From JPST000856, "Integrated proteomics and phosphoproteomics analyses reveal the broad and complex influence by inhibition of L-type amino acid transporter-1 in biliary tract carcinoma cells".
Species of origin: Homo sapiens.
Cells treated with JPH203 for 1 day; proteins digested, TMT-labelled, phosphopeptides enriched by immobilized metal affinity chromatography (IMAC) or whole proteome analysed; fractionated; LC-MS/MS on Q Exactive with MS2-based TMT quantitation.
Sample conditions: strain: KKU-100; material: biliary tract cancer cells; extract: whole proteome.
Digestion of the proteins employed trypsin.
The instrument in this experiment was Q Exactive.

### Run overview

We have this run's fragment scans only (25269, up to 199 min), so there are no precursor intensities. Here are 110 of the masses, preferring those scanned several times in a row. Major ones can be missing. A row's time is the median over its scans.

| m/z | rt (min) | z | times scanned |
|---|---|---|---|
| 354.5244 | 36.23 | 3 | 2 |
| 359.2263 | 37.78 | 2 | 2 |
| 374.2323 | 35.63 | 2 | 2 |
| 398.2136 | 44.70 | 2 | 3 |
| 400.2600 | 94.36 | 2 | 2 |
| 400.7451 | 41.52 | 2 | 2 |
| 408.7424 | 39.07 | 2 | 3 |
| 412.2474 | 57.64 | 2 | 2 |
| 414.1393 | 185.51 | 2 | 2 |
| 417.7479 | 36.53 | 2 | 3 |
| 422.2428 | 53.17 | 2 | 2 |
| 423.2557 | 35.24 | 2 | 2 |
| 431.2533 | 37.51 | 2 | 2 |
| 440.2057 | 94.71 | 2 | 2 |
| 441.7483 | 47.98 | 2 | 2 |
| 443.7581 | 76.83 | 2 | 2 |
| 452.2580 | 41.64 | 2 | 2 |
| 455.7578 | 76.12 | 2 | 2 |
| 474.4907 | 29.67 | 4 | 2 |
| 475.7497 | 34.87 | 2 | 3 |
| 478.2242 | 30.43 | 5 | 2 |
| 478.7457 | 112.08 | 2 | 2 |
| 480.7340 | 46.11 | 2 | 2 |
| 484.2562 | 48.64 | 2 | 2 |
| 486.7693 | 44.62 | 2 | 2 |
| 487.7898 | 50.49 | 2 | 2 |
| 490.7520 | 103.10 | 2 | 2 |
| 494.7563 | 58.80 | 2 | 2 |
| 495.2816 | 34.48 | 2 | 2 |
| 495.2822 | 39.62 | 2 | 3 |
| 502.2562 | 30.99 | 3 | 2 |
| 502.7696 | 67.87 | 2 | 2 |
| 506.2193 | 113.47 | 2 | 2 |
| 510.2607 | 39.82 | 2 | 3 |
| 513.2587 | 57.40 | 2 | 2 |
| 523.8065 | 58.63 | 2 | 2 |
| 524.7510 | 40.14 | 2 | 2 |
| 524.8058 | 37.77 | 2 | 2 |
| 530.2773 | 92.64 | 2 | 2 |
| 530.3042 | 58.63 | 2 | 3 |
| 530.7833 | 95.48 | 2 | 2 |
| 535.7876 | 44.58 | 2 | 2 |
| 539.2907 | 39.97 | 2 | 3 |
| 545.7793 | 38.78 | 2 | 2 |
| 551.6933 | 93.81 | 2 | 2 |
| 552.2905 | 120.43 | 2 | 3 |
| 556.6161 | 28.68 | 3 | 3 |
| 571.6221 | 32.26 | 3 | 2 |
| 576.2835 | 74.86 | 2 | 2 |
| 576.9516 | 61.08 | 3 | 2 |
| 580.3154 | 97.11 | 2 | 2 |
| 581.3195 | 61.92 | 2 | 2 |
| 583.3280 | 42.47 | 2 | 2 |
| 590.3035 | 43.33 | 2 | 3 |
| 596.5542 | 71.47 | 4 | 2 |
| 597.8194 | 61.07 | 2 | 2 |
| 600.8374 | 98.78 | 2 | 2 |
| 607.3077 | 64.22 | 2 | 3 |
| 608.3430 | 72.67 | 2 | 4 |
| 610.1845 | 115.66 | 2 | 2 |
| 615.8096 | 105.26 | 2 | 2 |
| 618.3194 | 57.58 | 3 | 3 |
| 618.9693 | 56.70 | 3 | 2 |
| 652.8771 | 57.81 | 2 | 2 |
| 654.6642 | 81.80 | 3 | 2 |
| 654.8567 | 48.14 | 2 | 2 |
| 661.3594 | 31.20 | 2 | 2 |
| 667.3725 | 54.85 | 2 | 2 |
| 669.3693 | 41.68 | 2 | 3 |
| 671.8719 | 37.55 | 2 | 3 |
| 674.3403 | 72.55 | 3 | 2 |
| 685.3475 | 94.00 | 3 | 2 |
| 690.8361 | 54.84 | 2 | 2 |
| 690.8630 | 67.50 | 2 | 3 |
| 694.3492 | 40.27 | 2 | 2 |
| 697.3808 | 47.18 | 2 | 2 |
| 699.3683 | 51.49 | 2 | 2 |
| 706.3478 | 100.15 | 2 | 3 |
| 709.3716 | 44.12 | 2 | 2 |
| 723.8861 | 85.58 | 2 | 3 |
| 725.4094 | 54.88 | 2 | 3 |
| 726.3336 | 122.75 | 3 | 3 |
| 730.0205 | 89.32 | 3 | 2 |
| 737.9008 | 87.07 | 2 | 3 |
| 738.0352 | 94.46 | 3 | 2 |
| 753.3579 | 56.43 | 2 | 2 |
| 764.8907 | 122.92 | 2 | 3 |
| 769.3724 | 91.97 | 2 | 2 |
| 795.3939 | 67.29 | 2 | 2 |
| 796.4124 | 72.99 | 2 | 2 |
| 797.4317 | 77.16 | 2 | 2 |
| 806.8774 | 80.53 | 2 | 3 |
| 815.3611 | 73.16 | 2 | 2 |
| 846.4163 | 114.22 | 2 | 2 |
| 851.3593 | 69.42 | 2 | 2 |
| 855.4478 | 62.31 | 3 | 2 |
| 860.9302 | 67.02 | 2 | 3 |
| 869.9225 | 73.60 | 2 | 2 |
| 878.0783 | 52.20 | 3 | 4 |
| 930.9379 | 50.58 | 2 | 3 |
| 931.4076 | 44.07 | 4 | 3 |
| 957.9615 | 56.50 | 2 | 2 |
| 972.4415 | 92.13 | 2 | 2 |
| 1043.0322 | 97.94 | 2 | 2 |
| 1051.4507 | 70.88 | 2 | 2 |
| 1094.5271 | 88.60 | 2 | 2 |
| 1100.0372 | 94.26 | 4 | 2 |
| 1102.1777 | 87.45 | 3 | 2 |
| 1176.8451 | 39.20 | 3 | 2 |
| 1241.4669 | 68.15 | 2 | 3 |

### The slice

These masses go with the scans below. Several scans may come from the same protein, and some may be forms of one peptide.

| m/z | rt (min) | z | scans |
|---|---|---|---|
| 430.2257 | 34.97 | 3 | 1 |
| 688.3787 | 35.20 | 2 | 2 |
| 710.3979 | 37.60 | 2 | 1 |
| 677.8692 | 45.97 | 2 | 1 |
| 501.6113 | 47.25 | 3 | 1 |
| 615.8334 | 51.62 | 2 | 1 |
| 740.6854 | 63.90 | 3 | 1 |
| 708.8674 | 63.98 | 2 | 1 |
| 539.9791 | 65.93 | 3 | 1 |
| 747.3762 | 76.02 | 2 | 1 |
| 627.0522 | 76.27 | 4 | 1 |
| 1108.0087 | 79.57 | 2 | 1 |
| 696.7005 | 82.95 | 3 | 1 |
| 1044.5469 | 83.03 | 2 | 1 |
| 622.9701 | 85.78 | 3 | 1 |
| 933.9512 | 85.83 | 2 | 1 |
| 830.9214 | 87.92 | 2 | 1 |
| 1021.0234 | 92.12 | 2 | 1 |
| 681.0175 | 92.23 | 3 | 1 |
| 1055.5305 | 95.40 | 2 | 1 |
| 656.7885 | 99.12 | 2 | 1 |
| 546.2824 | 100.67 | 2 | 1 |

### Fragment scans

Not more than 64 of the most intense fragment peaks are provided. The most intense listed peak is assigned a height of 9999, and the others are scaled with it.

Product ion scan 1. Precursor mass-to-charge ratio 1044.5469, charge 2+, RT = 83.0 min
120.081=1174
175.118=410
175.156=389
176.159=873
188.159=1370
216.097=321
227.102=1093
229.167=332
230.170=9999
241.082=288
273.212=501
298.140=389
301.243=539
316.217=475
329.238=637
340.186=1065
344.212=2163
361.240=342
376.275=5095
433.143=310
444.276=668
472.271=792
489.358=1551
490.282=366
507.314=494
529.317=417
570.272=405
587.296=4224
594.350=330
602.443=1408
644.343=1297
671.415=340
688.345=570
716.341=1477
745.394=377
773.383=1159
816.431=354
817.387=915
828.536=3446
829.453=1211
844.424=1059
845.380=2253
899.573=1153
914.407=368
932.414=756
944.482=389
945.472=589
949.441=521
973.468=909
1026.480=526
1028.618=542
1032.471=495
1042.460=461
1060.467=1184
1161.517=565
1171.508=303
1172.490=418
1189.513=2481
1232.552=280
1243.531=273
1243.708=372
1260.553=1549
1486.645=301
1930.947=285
Ion assignments: 376.275: y1, 489.358: y2, 602.443: y3, 828.536: y5, 899.573: y6, 1028.618: y7, 1243.708: y9, 344.212: b1, 472.271: b2, 587.296: b3, 716.341: b4, 845.380: b5, 932.414: b6, 1060.467: b7, 1189.513: b8, 1260.553: b9, 1486.645: b11, 570.272: b3-17, 914.407: b6-18, 1042.460: b7-18, 1171.508: b8-18, 1172.490: b8-17, 1243.531: b9-17, 316.217: a1, 444.276: a2, 688.345: a4, 817.387: a5, 1032.471: a7, 1161.517: a8, 1232.552: a9, 216.097: int(SQ), 227.102: int(PE), 298.140: int(EAP), 340.186: int(PEL), 230.170: intact tag
Hits:
- (+229.16)-NQDEESQEAPELLK(+229.16), probability 99%

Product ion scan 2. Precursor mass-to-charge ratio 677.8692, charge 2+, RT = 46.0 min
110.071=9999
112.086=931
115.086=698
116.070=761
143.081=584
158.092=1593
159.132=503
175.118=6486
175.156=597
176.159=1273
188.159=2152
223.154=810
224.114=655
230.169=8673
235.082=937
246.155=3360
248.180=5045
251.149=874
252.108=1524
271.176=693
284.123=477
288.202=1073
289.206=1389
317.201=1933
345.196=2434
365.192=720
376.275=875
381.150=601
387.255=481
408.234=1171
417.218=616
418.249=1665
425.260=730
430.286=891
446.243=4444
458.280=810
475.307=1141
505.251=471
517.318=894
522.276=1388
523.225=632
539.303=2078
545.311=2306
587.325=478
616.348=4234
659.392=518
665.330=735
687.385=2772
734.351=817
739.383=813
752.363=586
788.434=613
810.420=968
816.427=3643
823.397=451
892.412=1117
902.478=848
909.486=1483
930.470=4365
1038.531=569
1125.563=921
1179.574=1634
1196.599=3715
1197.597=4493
Ion assignments: 175.118: y1, 288.202: y2, 425.260: y3, 539.303: y4, 739.383: y6, 810.420: y7, 909.486: y8, 1038.531: y9, 317.201: b1, 446.243: b2, 545.311: b3, 616.348: b4, 687.385: b5, 816.427: b6, 930.470: b7, 158.092: y1-17, 271.176: y2-17, 408.234: y3-17, 522.276: y4-17, 289.206: a1, 418.249: a2, 517.318: a3, 659.392: a5, 788.434: a6, 902.478: a7, 115.086: int(AA-28), 143.081: int(AA), 223.154: int(HL-28), 224.114: int(NH-28), 251.149: int(HL), 252.108: int(NH), 365.192: int(NHL), 381.150: int(ENH), 110.071: immonium H, 112.086: immonium R-17, 230.169: intact tag
Hits:
- (+229.16)-SEVAAENHLR, probability 99%

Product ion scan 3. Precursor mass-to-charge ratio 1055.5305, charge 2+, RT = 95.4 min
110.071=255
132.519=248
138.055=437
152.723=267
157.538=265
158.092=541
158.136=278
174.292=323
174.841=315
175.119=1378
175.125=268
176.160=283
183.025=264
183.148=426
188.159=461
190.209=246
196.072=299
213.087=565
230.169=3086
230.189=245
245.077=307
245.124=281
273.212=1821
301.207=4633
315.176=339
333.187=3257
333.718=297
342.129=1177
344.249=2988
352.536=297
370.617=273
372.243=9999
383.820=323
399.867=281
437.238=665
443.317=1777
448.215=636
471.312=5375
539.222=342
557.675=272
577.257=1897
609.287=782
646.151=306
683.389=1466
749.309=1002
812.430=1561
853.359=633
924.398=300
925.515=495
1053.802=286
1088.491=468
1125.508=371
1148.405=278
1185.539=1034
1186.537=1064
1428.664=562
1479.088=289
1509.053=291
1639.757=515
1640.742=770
Ion assignments: 175.119: y1, 333.187: y3, 448.215: y4, 577.257: y5, 749.309: y7, 1088.491: y10, 1185.539: y11, 1639.757: y15, 301.207: b1, 372.243: b2, 471.312: b3, 683.389: b5, 812.430: b6, 925.515: b7, 158.092: y1-17, 245.124: y2-17, 315.176: y3-18, 273.212: a1, 344.249: a2, 443.317: a3, 213.087: int(PD), 245.077: int(DE), 342.129: int(PDE), 437.238: int(EIPP), 609.287: int(PPLEGD), 230.169: intact tag, 1186.537: y11+i
Hits:
- (+229.16)-AAVPDEIPPLEGDEDASR, probability 99%

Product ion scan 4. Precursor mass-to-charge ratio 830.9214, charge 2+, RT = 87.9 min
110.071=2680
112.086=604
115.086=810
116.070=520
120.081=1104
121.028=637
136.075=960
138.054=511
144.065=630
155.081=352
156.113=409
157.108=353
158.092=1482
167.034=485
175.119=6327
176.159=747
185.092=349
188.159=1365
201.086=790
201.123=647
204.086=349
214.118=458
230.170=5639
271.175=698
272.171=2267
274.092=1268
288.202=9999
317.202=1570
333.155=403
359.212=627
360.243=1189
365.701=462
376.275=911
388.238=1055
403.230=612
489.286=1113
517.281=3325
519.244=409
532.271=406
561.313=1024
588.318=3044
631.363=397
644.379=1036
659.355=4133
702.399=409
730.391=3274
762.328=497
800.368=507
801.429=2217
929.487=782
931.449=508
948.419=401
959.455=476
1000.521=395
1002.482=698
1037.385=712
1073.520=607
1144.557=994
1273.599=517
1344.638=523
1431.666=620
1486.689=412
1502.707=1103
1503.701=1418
Ion assignments: 175.119: y1, 288.202: y2, 403.230: y3, 532.271: y4, 931.449: y8, 1002.482: y9, 1073.520: y10, 1144.557: y11, 1273.599: y12, 1344.638: y13, 317.202: b1, 388.238: b2, 517.281: b3, 588.318: b4, 659.355: b5, 730.391: b6, 801.429: b7, 929.487: b8, 1000.521: b9, 157.108: y1-18, 158.092: y1-17, 271.175: y2-17, 360.243: a2, 489.286: a3, 631.363: a5, 702.399: a6, 201.086: int(AE), 214.118: int(AAA), 112.086: immonium R-17, 230.170: intact tag
Hits:
- (+229.16)-SAEAAAAQAEEDLR, probability 99%

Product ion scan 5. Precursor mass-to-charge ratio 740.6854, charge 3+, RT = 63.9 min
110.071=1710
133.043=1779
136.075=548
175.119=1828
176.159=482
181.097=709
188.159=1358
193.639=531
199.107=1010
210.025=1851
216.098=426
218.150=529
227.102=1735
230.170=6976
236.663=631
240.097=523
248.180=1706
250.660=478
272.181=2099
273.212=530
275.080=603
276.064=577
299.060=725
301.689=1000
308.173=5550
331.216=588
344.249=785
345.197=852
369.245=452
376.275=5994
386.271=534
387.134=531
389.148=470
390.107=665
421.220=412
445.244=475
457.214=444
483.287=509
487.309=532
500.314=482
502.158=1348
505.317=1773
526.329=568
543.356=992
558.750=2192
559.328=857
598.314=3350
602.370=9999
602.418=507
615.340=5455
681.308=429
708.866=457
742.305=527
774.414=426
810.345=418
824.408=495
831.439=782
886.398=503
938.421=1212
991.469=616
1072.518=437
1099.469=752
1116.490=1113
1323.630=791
Ion assignments: 376.275: y1, 505.317: y2, 602.370: y3, 301.689: y3^2, 774.414: y5, 831.439: y6, 991.469: y7, 386.271: b1, 193.639: b1^2, 500.314: b2, 250.660: b2^2, 615.340: b3, 308.173: b3^2, 421.220: b5^2, 1116.490: b7, 558.750: b7^2, 487.309: y2-18, 681.308: y10-18^2, 483.287: b2-17, 598.314: b3-17, 824.408: b5-17, 1099.469: b7-17, 199.107: int(PE-28), 227.102: int(PE), 275.080: int(C(+57.02)GG), 276.064: int(C(+57.02)D), 387.134: int(PEC(+57.02)), 389.148: int(C(+57.02)DL), 390.107: int(C(+57.02)GGD), 502.158: int(DPEC(+57.02)), 133.043: immonium C(cam), 230.170: intact tag
Hits:
- (+229.16)-RNDPEC(+57.02)DLC(+57.02)GGDPEK(+229.16), probability 99%

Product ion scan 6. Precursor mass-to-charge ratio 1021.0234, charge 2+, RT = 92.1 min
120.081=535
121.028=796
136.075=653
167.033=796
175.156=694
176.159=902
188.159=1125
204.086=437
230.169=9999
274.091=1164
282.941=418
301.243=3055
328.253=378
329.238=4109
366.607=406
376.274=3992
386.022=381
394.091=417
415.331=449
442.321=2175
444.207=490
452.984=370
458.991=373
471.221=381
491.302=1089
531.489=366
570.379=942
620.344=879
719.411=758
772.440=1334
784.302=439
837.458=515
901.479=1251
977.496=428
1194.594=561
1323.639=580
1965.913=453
Ion assignments: 376.274: y1, 491.302: y2, 620.344: y3, 719.411: y4, 977.496: y6, 329.238: b1, 442.321: b2, 570.379: b3, 772.440: b5, 901.479: b6, 301.243: a1, 444.207: int(LQSD), 136.075: immonium Y, 230.169: intact tag
Hits:
- (+229.16)-VLQSDEYEEVEDK(+229.16), probability 99%

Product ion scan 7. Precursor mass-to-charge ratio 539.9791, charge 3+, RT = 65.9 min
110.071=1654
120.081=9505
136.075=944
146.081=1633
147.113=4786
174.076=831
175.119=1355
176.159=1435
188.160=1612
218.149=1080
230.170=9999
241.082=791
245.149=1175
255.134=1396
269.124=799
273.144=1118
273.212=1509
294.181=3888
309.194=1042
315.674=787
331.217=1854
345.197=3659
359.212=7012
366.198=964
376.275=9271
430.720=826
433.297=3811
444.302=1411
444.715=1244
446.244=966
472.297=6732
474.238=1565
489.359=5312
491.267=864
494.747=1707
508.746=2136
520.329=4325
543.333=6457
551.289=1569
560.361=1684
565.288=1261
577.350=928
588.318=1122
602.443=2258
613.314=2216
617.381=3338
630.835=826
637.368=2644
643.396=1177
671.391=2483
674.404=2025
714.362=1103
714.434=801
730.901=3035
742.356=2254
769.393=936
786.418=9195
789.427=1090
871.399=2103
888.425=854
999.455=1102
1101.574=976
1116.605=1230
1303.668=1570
Ion assignments: 376.275: y1, 489.359: y2, 602.443: y3, 637.368: y8^2, 345.197: b1, 474.238: b2, 315.674: b3^2, 888.425: b5, 444.715: b5^2, 508.746: b6^2, 565.288: b7^2, 613.314: b3-17, 742.356: b4-17, 871.399: b5-17, 999.455: b6-17, 446.244: a2, 230.170: intact tag
Hits:
- (+229.16)-DEREEQLIK(+229.16), probability 99%

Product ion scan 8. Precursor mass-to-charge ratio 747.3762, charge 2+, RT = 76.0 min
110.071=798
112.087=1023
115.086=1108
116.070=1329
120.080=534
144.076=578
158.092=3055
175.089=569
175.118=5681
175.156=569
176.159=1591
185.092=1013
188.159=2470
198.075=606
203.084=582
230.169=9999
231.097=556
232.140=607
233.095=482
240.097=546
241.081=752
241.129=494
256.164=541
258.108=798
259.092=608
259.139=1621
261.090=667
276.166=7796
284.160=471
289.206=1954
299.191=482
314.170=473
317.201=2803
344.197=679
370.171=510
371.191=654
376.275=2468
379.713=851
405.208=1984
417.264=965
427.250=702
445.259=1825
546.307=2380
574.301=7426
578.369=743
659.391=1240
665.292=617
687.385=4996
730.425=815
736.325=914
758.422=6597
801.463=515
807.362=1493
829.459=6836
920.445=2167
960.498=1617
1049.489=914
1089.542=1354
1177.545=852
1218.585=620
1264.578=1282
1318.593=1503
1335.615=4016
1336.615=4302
Ion assignments: 175.118: y1, 276.166: y2, 405.208: y3, 665.292: y5, 736.325: y6, 807.362: y7, 920.445: y8, 1049.489: y9, 1177.545: y10, 317.201: b1, 445.259: b2, 574.301: b3, 687.385: b4, 758.422: b5, 829.459: b6, 960.498: b7, 1089.542: b8, 1218.585: b9, 158.092: y1-17, 259.139: y2-17, 427.250: b2-18, 289.206: a1, 417.264: a2, 546.307: a3, 659.391: a4, 730.425: a5, 801.463: a6, 175.089: int(AM-28), 203.084: int(AM), 231.097: int(ET), 233.095: int(ME-28), 240.097: int(QE-18), 241.081: int(EE-18), 256.164: int(LAA), 258.108: int(QE), 259.092: int(EE), 261.090: int(ME), 314.170: int(ELA), 371.191: int(QEL), 112.087: immonium R-17, 230.169: intact tag
Hits:
- (+229.16)-SQELAAMEETR, probability 99%

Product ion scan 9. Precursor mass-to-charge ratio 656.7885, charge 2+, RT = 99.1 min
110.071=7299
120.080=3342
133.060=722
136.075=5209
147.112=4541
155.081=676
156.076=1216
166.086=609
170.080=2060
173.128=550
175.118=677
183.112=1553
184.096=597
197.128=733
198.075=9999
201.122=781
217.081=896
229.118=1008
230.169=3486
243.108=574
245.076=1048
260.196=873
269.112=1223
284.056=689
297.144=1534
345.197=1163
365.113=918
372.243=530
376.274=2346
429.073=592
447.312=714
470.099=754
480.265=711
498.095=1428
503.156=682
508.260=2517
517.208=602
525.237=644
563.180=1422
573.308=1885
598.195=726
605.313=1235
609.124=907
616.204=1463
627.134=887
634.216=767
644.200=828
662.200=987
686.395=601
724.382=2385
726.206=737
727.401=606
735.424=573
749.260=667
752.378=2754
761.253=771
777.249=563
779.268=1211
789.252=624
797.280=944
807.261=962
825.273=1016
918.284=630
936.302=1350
Ion assignments: no ion series assigned
Hits: no reliable match

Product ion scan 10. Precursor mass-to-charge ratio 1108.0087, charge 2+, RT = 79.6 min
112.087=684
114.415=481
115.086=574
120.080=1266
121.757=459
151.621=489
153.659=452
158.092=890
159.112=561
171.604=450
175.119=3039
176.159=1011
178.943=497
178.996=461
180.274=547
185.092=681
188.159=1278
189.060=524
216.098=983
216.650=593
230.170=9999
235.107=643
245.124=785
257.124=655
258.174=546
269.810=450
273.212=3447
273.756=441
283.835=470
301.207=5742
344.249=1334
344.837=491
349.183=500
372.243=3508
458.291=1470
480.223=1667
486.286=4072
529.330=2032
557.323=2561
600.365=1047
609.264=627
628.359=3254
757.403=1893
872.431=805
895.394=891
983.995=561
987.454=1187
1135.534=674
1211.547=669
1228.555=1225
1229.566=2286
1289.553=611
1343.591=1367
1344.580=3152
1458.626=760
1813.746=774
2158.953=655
Ion assignments: 175.119: y1, 349.183: y3, 480.223: y4, 609.264: y5, 895.394: y8, 1228.555: y11, 1343.591: y12, 1458.626: y13, 301.207: b1, 372.243: b2, 486.286: b3, 557.323: b4, 628.359: b5, 757.403: b6, 872.431: b7, 987.454: b8, 158.092: y1-17, 245.124: y2-17, 1211.547: y11-17, 273.212: a1, 344.249: a2, 458.291: a3, 529.330: a4, 600.365: a5, 216.098: int(SQ), 235.107: int(FS), 257.124: int(ANA), 112.087: immonium R-17, 120.080: immonium F, 230.170: intact tag
Hits:
- (+229.16)-AANAAEN(+0.98)DFSVSQAEMSSR, probability 99%

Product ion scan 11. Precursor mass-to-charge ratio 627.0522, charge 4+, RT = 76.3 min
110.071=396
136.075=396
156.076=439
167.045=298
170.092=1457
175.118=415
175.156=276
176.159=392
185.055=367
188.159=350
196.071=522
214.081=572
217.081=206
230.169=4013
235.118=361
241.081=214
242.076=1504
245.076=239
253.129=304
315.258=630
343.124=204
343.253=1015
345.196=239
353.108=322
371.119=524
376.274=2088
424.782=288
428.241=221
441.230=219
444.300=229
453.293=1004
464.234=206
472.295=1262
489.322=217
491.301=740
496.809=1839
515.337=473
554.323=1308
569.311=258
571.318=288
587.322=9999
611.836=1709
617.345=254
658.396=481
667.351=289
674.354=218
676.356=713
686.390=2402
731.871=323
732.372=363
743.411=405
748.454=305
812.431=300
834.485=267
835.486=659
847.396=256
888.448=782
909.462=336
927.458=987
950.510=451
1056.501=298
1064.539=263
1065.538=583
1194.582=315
Ion assignments: 376.274: y1, 491.301: y2, 424.782: y3^2, 453.293: y4^2, 496.809: y5^2, 554.323: y6^2, 611.836: y7^2, 676.356: y8^2, 343.253: b1, 472.295: b2, 587.322: b3, 686.390: b4, 743.411: b5, 667.351: y8-18^2, 731.871: y9-18^2, 569.311: b3-18, 812.431: b6-98, 927.458: b7-98, 1056.501: b8-98, 315.258: a1, 444.300: a2, 658.396: a4, 217.081: int(ED-28), 245.076: int(ED), 617.345: int(DSGK(+229.16)), 230.169: intact tag, 732.372: y9-18^2+i
Hits:
- (+229.16)-IEDVGS(+79.97)DEEDDSGK(+229.16)DK(+229.16), probability 99%

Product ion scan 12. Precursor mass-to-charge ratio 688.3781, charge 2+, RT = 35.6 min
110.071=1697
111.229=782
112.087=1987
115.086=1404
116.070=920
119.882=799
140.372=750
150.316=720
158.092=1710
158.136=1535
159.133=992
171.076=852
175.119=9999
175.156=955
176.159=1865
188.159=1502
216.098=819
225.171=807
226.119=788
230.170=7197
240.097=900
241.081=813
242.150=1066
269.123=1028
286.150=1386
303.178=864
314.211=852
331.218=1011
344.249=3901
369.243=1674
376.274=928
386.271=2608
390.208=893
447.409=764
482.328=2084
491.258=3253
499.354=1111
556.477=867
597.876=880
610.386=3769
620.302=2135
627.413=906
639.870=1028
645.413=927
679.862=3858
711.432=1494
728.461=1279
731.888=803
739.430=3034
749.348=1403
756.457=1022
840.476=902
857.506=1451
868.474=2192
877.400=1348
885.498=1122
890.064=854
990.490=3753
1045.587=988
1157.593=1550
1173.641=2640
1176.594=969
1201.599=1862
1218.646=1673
Ion assignments: 175.119: y1, 303.178: y2, 390.208: y3, 491.258: y4, 620.302: y5, 749.348: y6, 877.400: y7, 990.490: y8, 386.271: b1, 499.354: b2, 627.413: b3, 756.457: b4, 885.498: b5, 158.092: y1-17, 286.150: y2-17, 482.328: b2-17, 610.386: b3-17, 739.430: b4-17, 868.474: b5-17, 728.461: a4, 857.506: a5, 679.862: precursor-17^2, 216.098: int(SQ), 242.150: int(LQ), 112.087: immonium R-17, 230.170: intact tag
Hits:
- (+229.16)-RLQEETSQR, probability 99%

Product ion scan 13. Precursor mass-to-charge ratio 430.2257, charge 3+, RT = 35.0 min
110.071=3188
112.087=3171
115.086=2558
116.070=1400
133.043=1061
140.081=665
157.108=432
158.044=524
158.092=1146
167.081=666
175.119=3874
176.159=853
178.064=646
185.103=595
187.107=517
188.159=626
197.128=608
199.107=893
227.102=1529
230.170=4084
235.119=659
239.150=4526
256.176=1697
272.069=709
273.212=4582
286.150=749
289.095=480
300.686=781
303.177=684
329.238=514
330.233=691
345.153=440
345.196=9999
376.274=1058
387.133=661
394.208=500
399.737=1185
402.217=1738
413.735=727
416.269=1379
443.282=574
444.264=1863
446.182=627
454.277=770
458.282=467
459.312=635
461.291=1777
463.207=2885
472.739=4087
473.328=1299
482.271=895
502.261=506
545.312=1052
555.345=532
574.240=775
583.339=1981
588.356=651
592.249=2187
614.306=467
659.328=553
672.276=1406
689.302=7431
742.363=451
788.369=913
Ion assignments: 175.119: y1, 303.177: y2, 463.207: y3, 592.249: y4, 689.302: y5, 345.153: y5^2, 472.739: y7^2, 345.196: b1, 444.264: b2, 300.686: b3^2, 413.735: b5^2, 157.108: y1-18, 158.092: y1-17, 286.150: y2-17, 446.182: y3-17, 574.240: y4-18, 672.276: y5-17, 583.339: b3-17, 416.269: a2, 199.107: int(PE-28), 227.102: int(PE), 256.176: int(VR), 289.095: int(C(+57.02)Q), 387.133: int(PEC(+57.02)), 482.271: int(VRPE), 112.087: immonium R-17, 133.043: immonium C(cam), 230.170: intact tag
Hits:
- (+229.16)-DVRPEC(+57.02)QR, probability 99%

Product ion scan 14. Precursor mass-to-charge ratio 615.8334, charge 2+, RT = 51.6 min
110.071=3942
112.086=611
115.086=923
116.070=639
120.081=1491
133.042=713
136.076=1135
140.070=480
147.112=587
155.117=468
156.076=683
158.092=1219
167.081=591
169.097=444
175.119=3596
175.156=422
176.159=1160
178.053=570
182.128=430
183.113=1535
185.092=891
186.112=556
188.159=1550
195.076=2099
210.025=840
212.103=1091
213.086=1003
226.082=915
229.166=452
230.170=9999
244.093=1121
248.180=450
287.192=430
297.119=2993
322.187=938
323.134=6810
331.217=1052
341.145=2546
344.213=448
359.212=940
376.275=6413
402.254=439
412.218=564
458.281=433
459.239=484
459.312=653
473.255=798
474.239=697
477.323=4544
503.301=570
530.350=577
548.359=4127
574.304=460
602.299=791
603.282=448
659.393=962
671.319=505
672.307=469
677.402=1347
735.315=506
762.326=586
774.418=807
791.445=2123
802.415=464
Ion assignments: no ion series assigned
Hits: no peptide assigned

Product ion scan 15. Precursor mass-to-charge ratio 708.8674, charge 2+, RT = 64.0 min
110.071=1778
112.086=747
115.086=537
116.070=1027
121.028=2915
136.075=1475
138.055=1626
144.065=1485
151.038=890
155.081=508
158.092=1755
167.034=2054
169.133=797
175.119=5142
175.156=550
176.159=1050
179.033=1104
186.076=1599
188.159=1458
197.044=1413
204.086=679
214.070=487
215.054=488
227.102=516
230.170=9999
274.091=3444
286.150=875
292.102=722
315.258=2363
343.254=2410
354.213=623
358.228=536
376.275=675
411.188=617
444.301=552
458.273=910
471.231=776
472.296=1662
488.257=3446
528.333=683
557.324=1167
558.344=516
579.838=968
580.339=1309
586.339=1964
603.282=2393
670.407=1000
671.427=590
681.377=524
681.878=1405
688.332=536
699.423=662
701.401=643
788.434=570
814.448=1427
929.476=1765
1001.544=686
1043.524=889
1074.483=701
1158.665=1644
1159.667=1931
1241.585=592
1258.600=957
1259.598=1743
Ion assignments: 175.119: y1, 488.257: y4, 603.282: y5, 1074.483: y9, 343.254: b1, 472.296: b2, 586.339: b3, 699.423: b4, 814.448: b5, 929.476: b6, 1043.524: b7, 158.092: y1-17, 286.150: y2-17, 471.231: y4-17, 315.258: a1, 444.301: a2, 558.344: a3, 671.427: a4, 112.086: immonium R-17, 230.170: intact tag
Hits:
- (+229.16)-IENLDDNAQR, probability 99%

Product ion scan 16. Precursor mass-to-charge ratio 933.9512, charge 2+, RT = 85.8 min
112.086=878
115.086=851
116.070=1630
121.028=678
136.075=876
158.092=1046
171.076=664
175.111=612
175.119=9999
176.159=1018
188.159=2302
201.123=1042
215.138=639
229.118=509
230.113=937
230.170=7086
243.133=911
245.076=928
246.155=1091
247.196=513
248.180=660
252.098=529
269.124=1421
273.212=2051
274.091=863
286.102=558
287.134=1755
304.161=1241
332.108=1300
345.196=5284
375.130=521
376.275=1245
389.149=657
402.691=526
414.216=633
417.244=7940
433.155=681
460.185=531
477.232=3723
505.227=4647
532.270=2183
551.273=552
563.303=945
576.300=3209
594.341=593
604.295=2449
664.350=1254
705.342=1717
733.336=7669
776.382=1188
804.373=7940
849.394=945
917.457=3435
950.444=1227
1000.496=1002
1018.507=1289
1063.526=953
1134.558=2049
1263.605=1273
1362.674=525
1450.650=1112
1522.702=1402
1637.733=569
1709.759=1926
Ion assignments: 175.119: y1, 304.161: y2, 417.244: y3, 532.270: y4, 849.394: y7, 950.444: y8, 1063.526: y9, 1134.558: y10, 1263.605: y11, 1362.674: y12, 1522.702: y13, 345.196: b1, 505.227: b2, 604.295: b3, 733.336: b4, 804.373: b5, 917.457: b6, 1018.507: b7, 1450.650: b11, 158.092: y1-17, 287.134: y2-17, 1000.496: b7-18, 477.232: a2, 576.300: a3, 705.342: a4, 776.382: a5, 201.123: int(VE-28), 215.138: int(LT), 229.118: int(VE), 243.133: int(IE), 245.076: int(ED), 332.108: int(SED), 389.149: int(C(+57.02)VE), 433.155: int(TSED), 460.185: int(C(+57.02)VEA), 112.086: immonium R-17, 230.170: intact tag
Hits:
- (+229.16)-DC(+57.02)VEALTTSEDIER, probability 99%

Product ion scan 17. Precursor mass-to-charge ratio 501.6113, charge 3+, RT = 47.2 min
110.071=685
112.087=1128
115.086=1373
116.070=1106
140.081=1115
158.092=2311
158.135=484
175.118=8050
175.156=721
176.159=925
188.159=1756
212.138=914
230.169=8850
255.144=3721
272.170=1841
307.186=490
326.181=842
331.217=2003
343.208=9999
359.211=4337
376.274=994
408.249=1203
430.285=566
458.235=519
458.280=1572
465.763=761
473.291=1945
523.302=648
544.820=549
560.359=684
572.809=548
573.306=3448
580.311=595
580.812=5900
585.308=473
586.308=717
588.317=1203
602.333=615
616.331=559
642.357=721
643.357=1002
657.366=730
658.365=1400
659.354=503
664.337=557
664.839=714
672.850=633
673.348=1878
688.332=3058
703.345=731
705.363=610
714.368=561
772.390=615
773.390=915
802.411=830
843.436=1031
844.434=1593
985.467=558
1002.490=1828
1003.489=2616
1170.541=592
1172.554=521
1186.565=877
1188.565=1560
Ion assignments: 175.118: y1, 272.170: y2, 343.208: y3, 458.235: y4, 408.249: y5^2, 465.763: y6^2, 572.809: y8^2, 359.211: b1, 458.280: b2, 573.306: b3, 688.332: b4, 523.302: b5^2, 580.812: b6^2, 616.331: b7^2, 158.092: y1-17, 255.144: y2-17, 326.181: y3-17, 331.217: a1, 430.285: a2, 473.291: int(DK(+229.16)), 588.317: int(DDK(+229.16)), 659.354: int(DK(+229.16)DA), 703.345: int(DDK(+229.16)D), 112.087: immonium R-17, 230.169: intact tag
Hits:
- (+229.16)-EVDDK(+229.16)DAPR, probability 99%

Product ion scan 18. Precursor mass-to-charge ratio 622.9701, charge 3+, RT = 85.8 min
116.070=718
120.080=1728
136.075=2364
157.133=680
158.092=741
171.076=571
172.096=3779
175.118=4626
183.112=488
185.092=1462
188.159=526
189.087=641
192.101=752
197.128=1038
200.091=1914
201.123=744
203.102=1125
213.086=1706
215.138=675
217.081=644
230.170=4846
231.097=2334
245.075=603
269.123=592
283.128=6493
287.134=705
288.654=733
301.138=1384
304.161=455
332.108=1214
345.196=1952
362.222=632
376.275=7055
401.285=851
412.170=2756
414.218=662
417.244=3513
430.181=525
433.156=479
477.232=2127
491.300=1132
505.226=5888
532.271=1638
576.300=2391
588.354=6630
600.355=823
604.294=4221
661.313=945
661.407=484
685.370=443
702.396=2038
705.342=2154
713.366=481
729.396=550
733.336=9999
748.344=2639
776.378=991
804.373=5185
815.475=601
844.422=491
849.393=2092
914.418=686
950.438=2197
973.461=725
The same neutral mass as scan 16, at another charge and at about the same time. Recurring here: scan 16's b4, b5, y1, y2, y3, y4, y7 and y8.
Ion assignments: 175.118: y1, 304.161: y2, 417.244: y3, 532.271: y4, 661.313: y5, 748.344: y6, 849.393: y7, 950.438: y8, 345.196: b1, 505.226: b2, 604.294: b3, 733.336: b4, 804.373: b5, 158.092: y1-17, 287.134: y2-17, 477.232: a2, 576.300: a3, 705.342: a4, 776.378: a5, 171.076: int(TS-18), 185.092: int(TT-18), 189.087: int(TS), 197.128: int(LT-18), 203.102: int(TT), 215.138: int(LT), 217.081: int(SE), 245.075: int(ED), 332.108: int(SED), 433.156: int(TSED), 230.170: intact tag
Hits:
- (+229.16)-DC(+57.02)VEALTTSEDIER, probability 99%

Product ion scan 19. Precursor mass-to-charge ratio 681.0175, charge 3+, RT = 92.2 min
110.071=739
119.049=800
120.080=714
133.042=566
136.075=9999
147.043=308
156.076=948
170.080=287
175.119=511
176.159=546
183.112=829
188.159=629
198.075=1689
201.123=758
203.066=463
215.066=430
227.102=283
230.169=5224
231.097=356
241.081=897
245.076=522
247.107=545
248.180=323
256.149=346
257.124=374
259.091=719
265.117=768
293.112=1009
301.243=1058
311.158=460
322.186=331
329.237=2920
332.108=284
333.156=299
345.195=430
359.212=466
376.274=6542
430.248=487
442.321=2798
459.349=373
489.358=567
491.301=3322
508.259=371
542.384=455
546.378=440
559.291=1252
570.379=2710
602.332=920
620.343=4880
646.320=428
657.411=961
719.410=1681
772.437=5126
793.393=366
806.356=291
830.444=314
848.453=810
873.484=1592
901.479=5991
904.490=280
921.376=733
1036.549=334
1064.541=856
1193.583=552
Same neutral mass as scan 6, in a different charge state and at about the same time. Recurring here: scan 6's b2, b3, b5, b6, y1, y2, y3 and y4.
Ion assignments: 376.274: y1, 491.301: y2, 620.343: y3, 719.410: y4, 848.453: y5, 329.237: b1, 442.321: b2, 570.379: b3, 657.411: b4, 772.437: b5, 901.479: b6, 1064.541: b7, 1193.583: b8, 602.332: y3-18, 830.444: y5-18, 301.243: a1, 542.384: a3, 873.484: a6, 1036.549: a7, 203.066: int(SD), 231.097: int(EE-28), 241.081: int(EE-18), 245.076: int(DE), 259.091: int(EE), 265.117: int(EY-28), 293.112: int(EY), 332.108: int(SDE), 136.075: immonium Y, 230.169: intact tag
Hits:
- (+229.16)-VLQSDEYEEVEDK(+229.16), probability 99%

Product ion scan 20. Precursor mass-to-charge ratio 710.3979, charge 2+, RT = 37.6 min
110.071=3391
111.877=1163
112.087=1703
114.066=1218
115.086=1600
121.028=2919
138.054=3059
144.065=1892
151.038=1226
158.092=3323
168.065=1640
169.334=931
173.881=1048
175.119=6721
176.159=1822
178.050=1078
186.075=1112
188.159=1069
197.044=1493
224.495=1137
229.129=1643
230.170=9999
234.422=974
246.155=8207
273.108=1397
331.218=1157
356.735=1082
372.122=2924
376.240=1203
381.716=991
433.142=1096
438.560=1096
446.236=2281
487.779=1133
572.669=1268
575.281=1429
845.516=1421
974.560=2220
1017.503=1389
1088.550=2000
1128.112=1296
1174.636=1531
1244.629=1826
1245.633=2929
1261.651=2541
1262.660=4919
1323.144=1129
Ion assignments: 175.119: y1, 246.155: y2, 446.236: y4, 575.281: y5, 845.516: b3, 974.560: b4, 487.779: b4^2, 1174.636: b6, 158.092: y1-17, 229.129: y2-17, 331.218: a1, 112.087: immonium R-17, 230.170: intact tag
Hits:
- (+229.16)-EK(+229.16)EEAEAR, probability 90%

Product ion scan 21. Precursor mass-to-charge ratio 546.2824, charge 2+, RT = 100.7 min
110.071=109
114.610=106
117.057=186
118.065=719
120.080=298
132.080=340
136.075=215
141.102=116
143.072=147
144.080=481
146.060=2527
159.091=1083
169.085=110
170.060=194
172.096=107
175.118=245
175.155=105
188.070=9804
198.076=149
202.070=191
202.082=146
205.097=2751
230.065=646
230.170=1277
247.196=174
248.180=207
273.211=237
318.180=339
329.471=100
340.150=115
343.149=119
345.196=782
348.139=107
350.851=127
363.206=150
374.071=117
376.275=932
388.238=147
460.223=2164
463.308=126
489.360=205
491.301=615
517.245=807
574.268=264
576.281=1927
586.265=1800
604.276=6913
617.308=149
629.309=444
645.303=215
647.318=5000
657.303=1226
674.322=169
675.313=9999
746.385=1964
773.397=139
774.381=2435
Ion assignments: 205.097: y1, 318.180: y2, 345.196: b1, 460.223: b2, 517.245: b3, 604.276: b4, 675.313: b5, 774.381: b6, 586.265: b4-18, 657.303: b5-18, 576.281: a4, 647.318: a5, 746.385: a6, 159.091: immonium W, 230.170: intact tag
Hits:
- (+229.16)-DDGSAVIW, probability 99%

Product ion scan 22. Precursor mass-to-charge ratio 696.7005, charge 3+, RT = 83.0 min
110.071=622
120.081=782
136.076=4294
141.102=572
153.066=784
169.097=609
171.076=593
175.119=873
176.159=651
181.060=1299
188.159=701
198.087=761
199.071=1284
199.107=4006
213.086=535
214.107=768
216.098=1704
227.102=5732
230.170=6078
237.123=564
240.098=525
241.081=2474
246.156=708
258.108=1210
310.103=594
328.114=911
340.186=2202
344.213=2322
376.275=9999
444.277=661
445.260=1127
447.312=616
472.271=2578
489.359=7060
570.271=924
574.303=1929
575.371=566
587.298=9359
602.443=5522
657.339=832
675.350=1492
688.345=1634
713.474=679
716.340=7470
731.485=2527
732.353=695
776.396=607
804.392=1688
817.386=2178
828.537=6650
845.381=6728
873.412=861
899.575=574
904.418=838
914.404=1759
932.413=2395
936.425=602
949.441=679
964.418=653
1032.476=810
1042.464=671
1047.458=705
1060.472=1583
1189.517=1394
Same neutral mass as scan 1, at another charge and at about the same time. Shared peaks include scan 1's b6, b7, b8, y1, y2, y3, y5 and y6.
Ion assignments: 376.275: y1, 489.359: y2, 602.443: y3, 731.485: y4, 828.537: y5, 899.575: y6, 344.213: b1, 472.271: b2, 587.298: b3, 716.340: b4, 845.381: b5, 932.413: b6, 1060.472: b7, 1189.517: b8, 713.474: y4-18, 570.271: b3-17, 914.404: b6-18, 1042.464: b7-18, 444.277: a2, 688.345: a4, 817.386: a5, 904.418: a6, 1032.476: a7, 141.102: int(AP-28), 169.097: int(AP), 198.087: int(SQ-18), 199.107: int(PE-28), 216.098: int(SQ), 227.102: int(PE), 240.098: int(QE-18), 258.108: int(QE), 340.186: int(PEL), 230.170: intact tag
Hits:
- (+229.16)-NQDEESQEAPELLK(+229.16), probability 99%

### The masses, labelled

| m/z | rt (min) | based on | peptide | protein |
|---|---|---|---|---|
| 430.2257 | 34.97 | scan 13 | (+229.16)-DVRPEC(+57.02)QR | UHRF2 |
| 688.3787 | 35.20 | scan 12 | (+229.16)-RLQEETSQR | PHLDB2 |
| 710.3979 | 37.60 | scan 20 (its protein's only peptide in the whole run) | (+229.16)-EK(+229.16)EEAEAR | DNAJC2 (rests on one peptide) |
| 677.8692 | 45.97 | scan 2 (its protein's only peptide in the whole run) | (+229.16)-SEVAAENHLR | PDIA5 (rests on one peptide) |
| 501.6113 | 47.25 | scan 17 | (+229.16)-EVDDK(+229.16)DAPR | SREK1 |
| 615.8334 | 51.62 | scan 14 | unknown | - |
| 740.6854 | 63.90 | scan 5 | (+229.16)-RNDPEC(+57.02)DLC(+57.02)GGDPEK(+229.16) | UHRF2 |
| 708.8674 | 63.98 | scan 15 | (+229.16)-IENLDDNAQR | TOR4A |
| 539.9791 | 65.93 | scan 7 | (+229.16)-DEREEQLIK(+229.16) | CLIP1 |
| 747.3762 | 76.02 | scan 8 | (+229.16)-SQELAAMEETR | PHLDB2 |
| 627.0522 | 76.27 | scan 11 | (+229.16)-IEDVGS(+79.97)DEEDDSGK(+229.16)DK(+229.16) | HSP90AB1 (or a close relative) |
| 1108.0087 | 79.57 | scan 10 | (+229.16)-AANAAEN(+0.98)DFSVSQAEMSSR | ABCF1 |
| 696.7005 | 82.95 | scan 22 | (+229.16)-NQDEESQEAPELLK(+229.16) | ABCF1 |
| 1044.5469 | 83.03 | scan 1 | (+229.16)-NQDEESQEAPELLK(+229.16) | ABCF1 |
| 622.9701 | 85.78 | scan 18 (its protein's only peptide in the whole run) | (+229.16)-DC(+57.02)VEALTTSEDIER | TELO2 (rests on one peptide) |
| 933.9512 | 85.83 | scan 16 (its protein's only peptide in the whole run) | (+229.16)-DC(+57.02)VEALTTSEDIER | TELO2 (rests on one peptide) |
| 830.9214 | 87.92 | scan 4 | (+229.16)-SAEAAAAQAEEDLR | TOR4A |
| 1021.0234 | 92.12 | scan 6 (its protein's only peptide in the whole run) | (+229.16)-VLQSDEYEEVEDK(+229.16) | IPO8 (rests on one peptide) |
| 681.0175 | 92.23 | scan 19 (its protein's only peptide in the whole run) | (+229.16)-VLQSDEYEEVEDK(+229.16) | IPO8 (rests on one peptide) |
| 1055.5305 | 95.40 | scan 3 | (+229.16)-AAVPDEIPPLEGDEDASR | HSP90AB1 |
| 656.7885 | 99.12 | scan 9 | unknown | - |
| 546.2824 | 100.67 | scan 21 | (+229.16)-DDGSAVIW | COTL1 |

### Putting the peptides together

- Scans 1, 10 and 22: 2 peptides of ATP-binding cassette sub-family F member 1 (ABCF1, Q8NE71). These scans cover residues 276-294 and 590-603 of its 845 residues.
- Scans 3 and 11: 2 peptides of Heat shock protein HSP 90-beta (HSP90AB1, P08238). These scans cover residues 250-265 and 702-719 of its 724 residues. 1 of the peptides could also come from a close relative.
- Scans 4 and 15: 2 peptides of Torsin-4A (TOR4A, Q9NXH8). These scans cover residues 138-147 and 328-341 of its 423 residues.
- Scans 5 and 13: 2 peptides of E3 ubiquitin-protein ligase UHRF2 (UHRF2, Q96PU4). These scans cover residues 37-44 and 326-340 of its 802 residues.
- Scans 8 and 12: 2 peptides of Pleckstrin homology-like domain family B member 2 (PHLDB2, Q86SQ0). These scans cover residues 584-594 and 1080-1088 of its 1253 residues.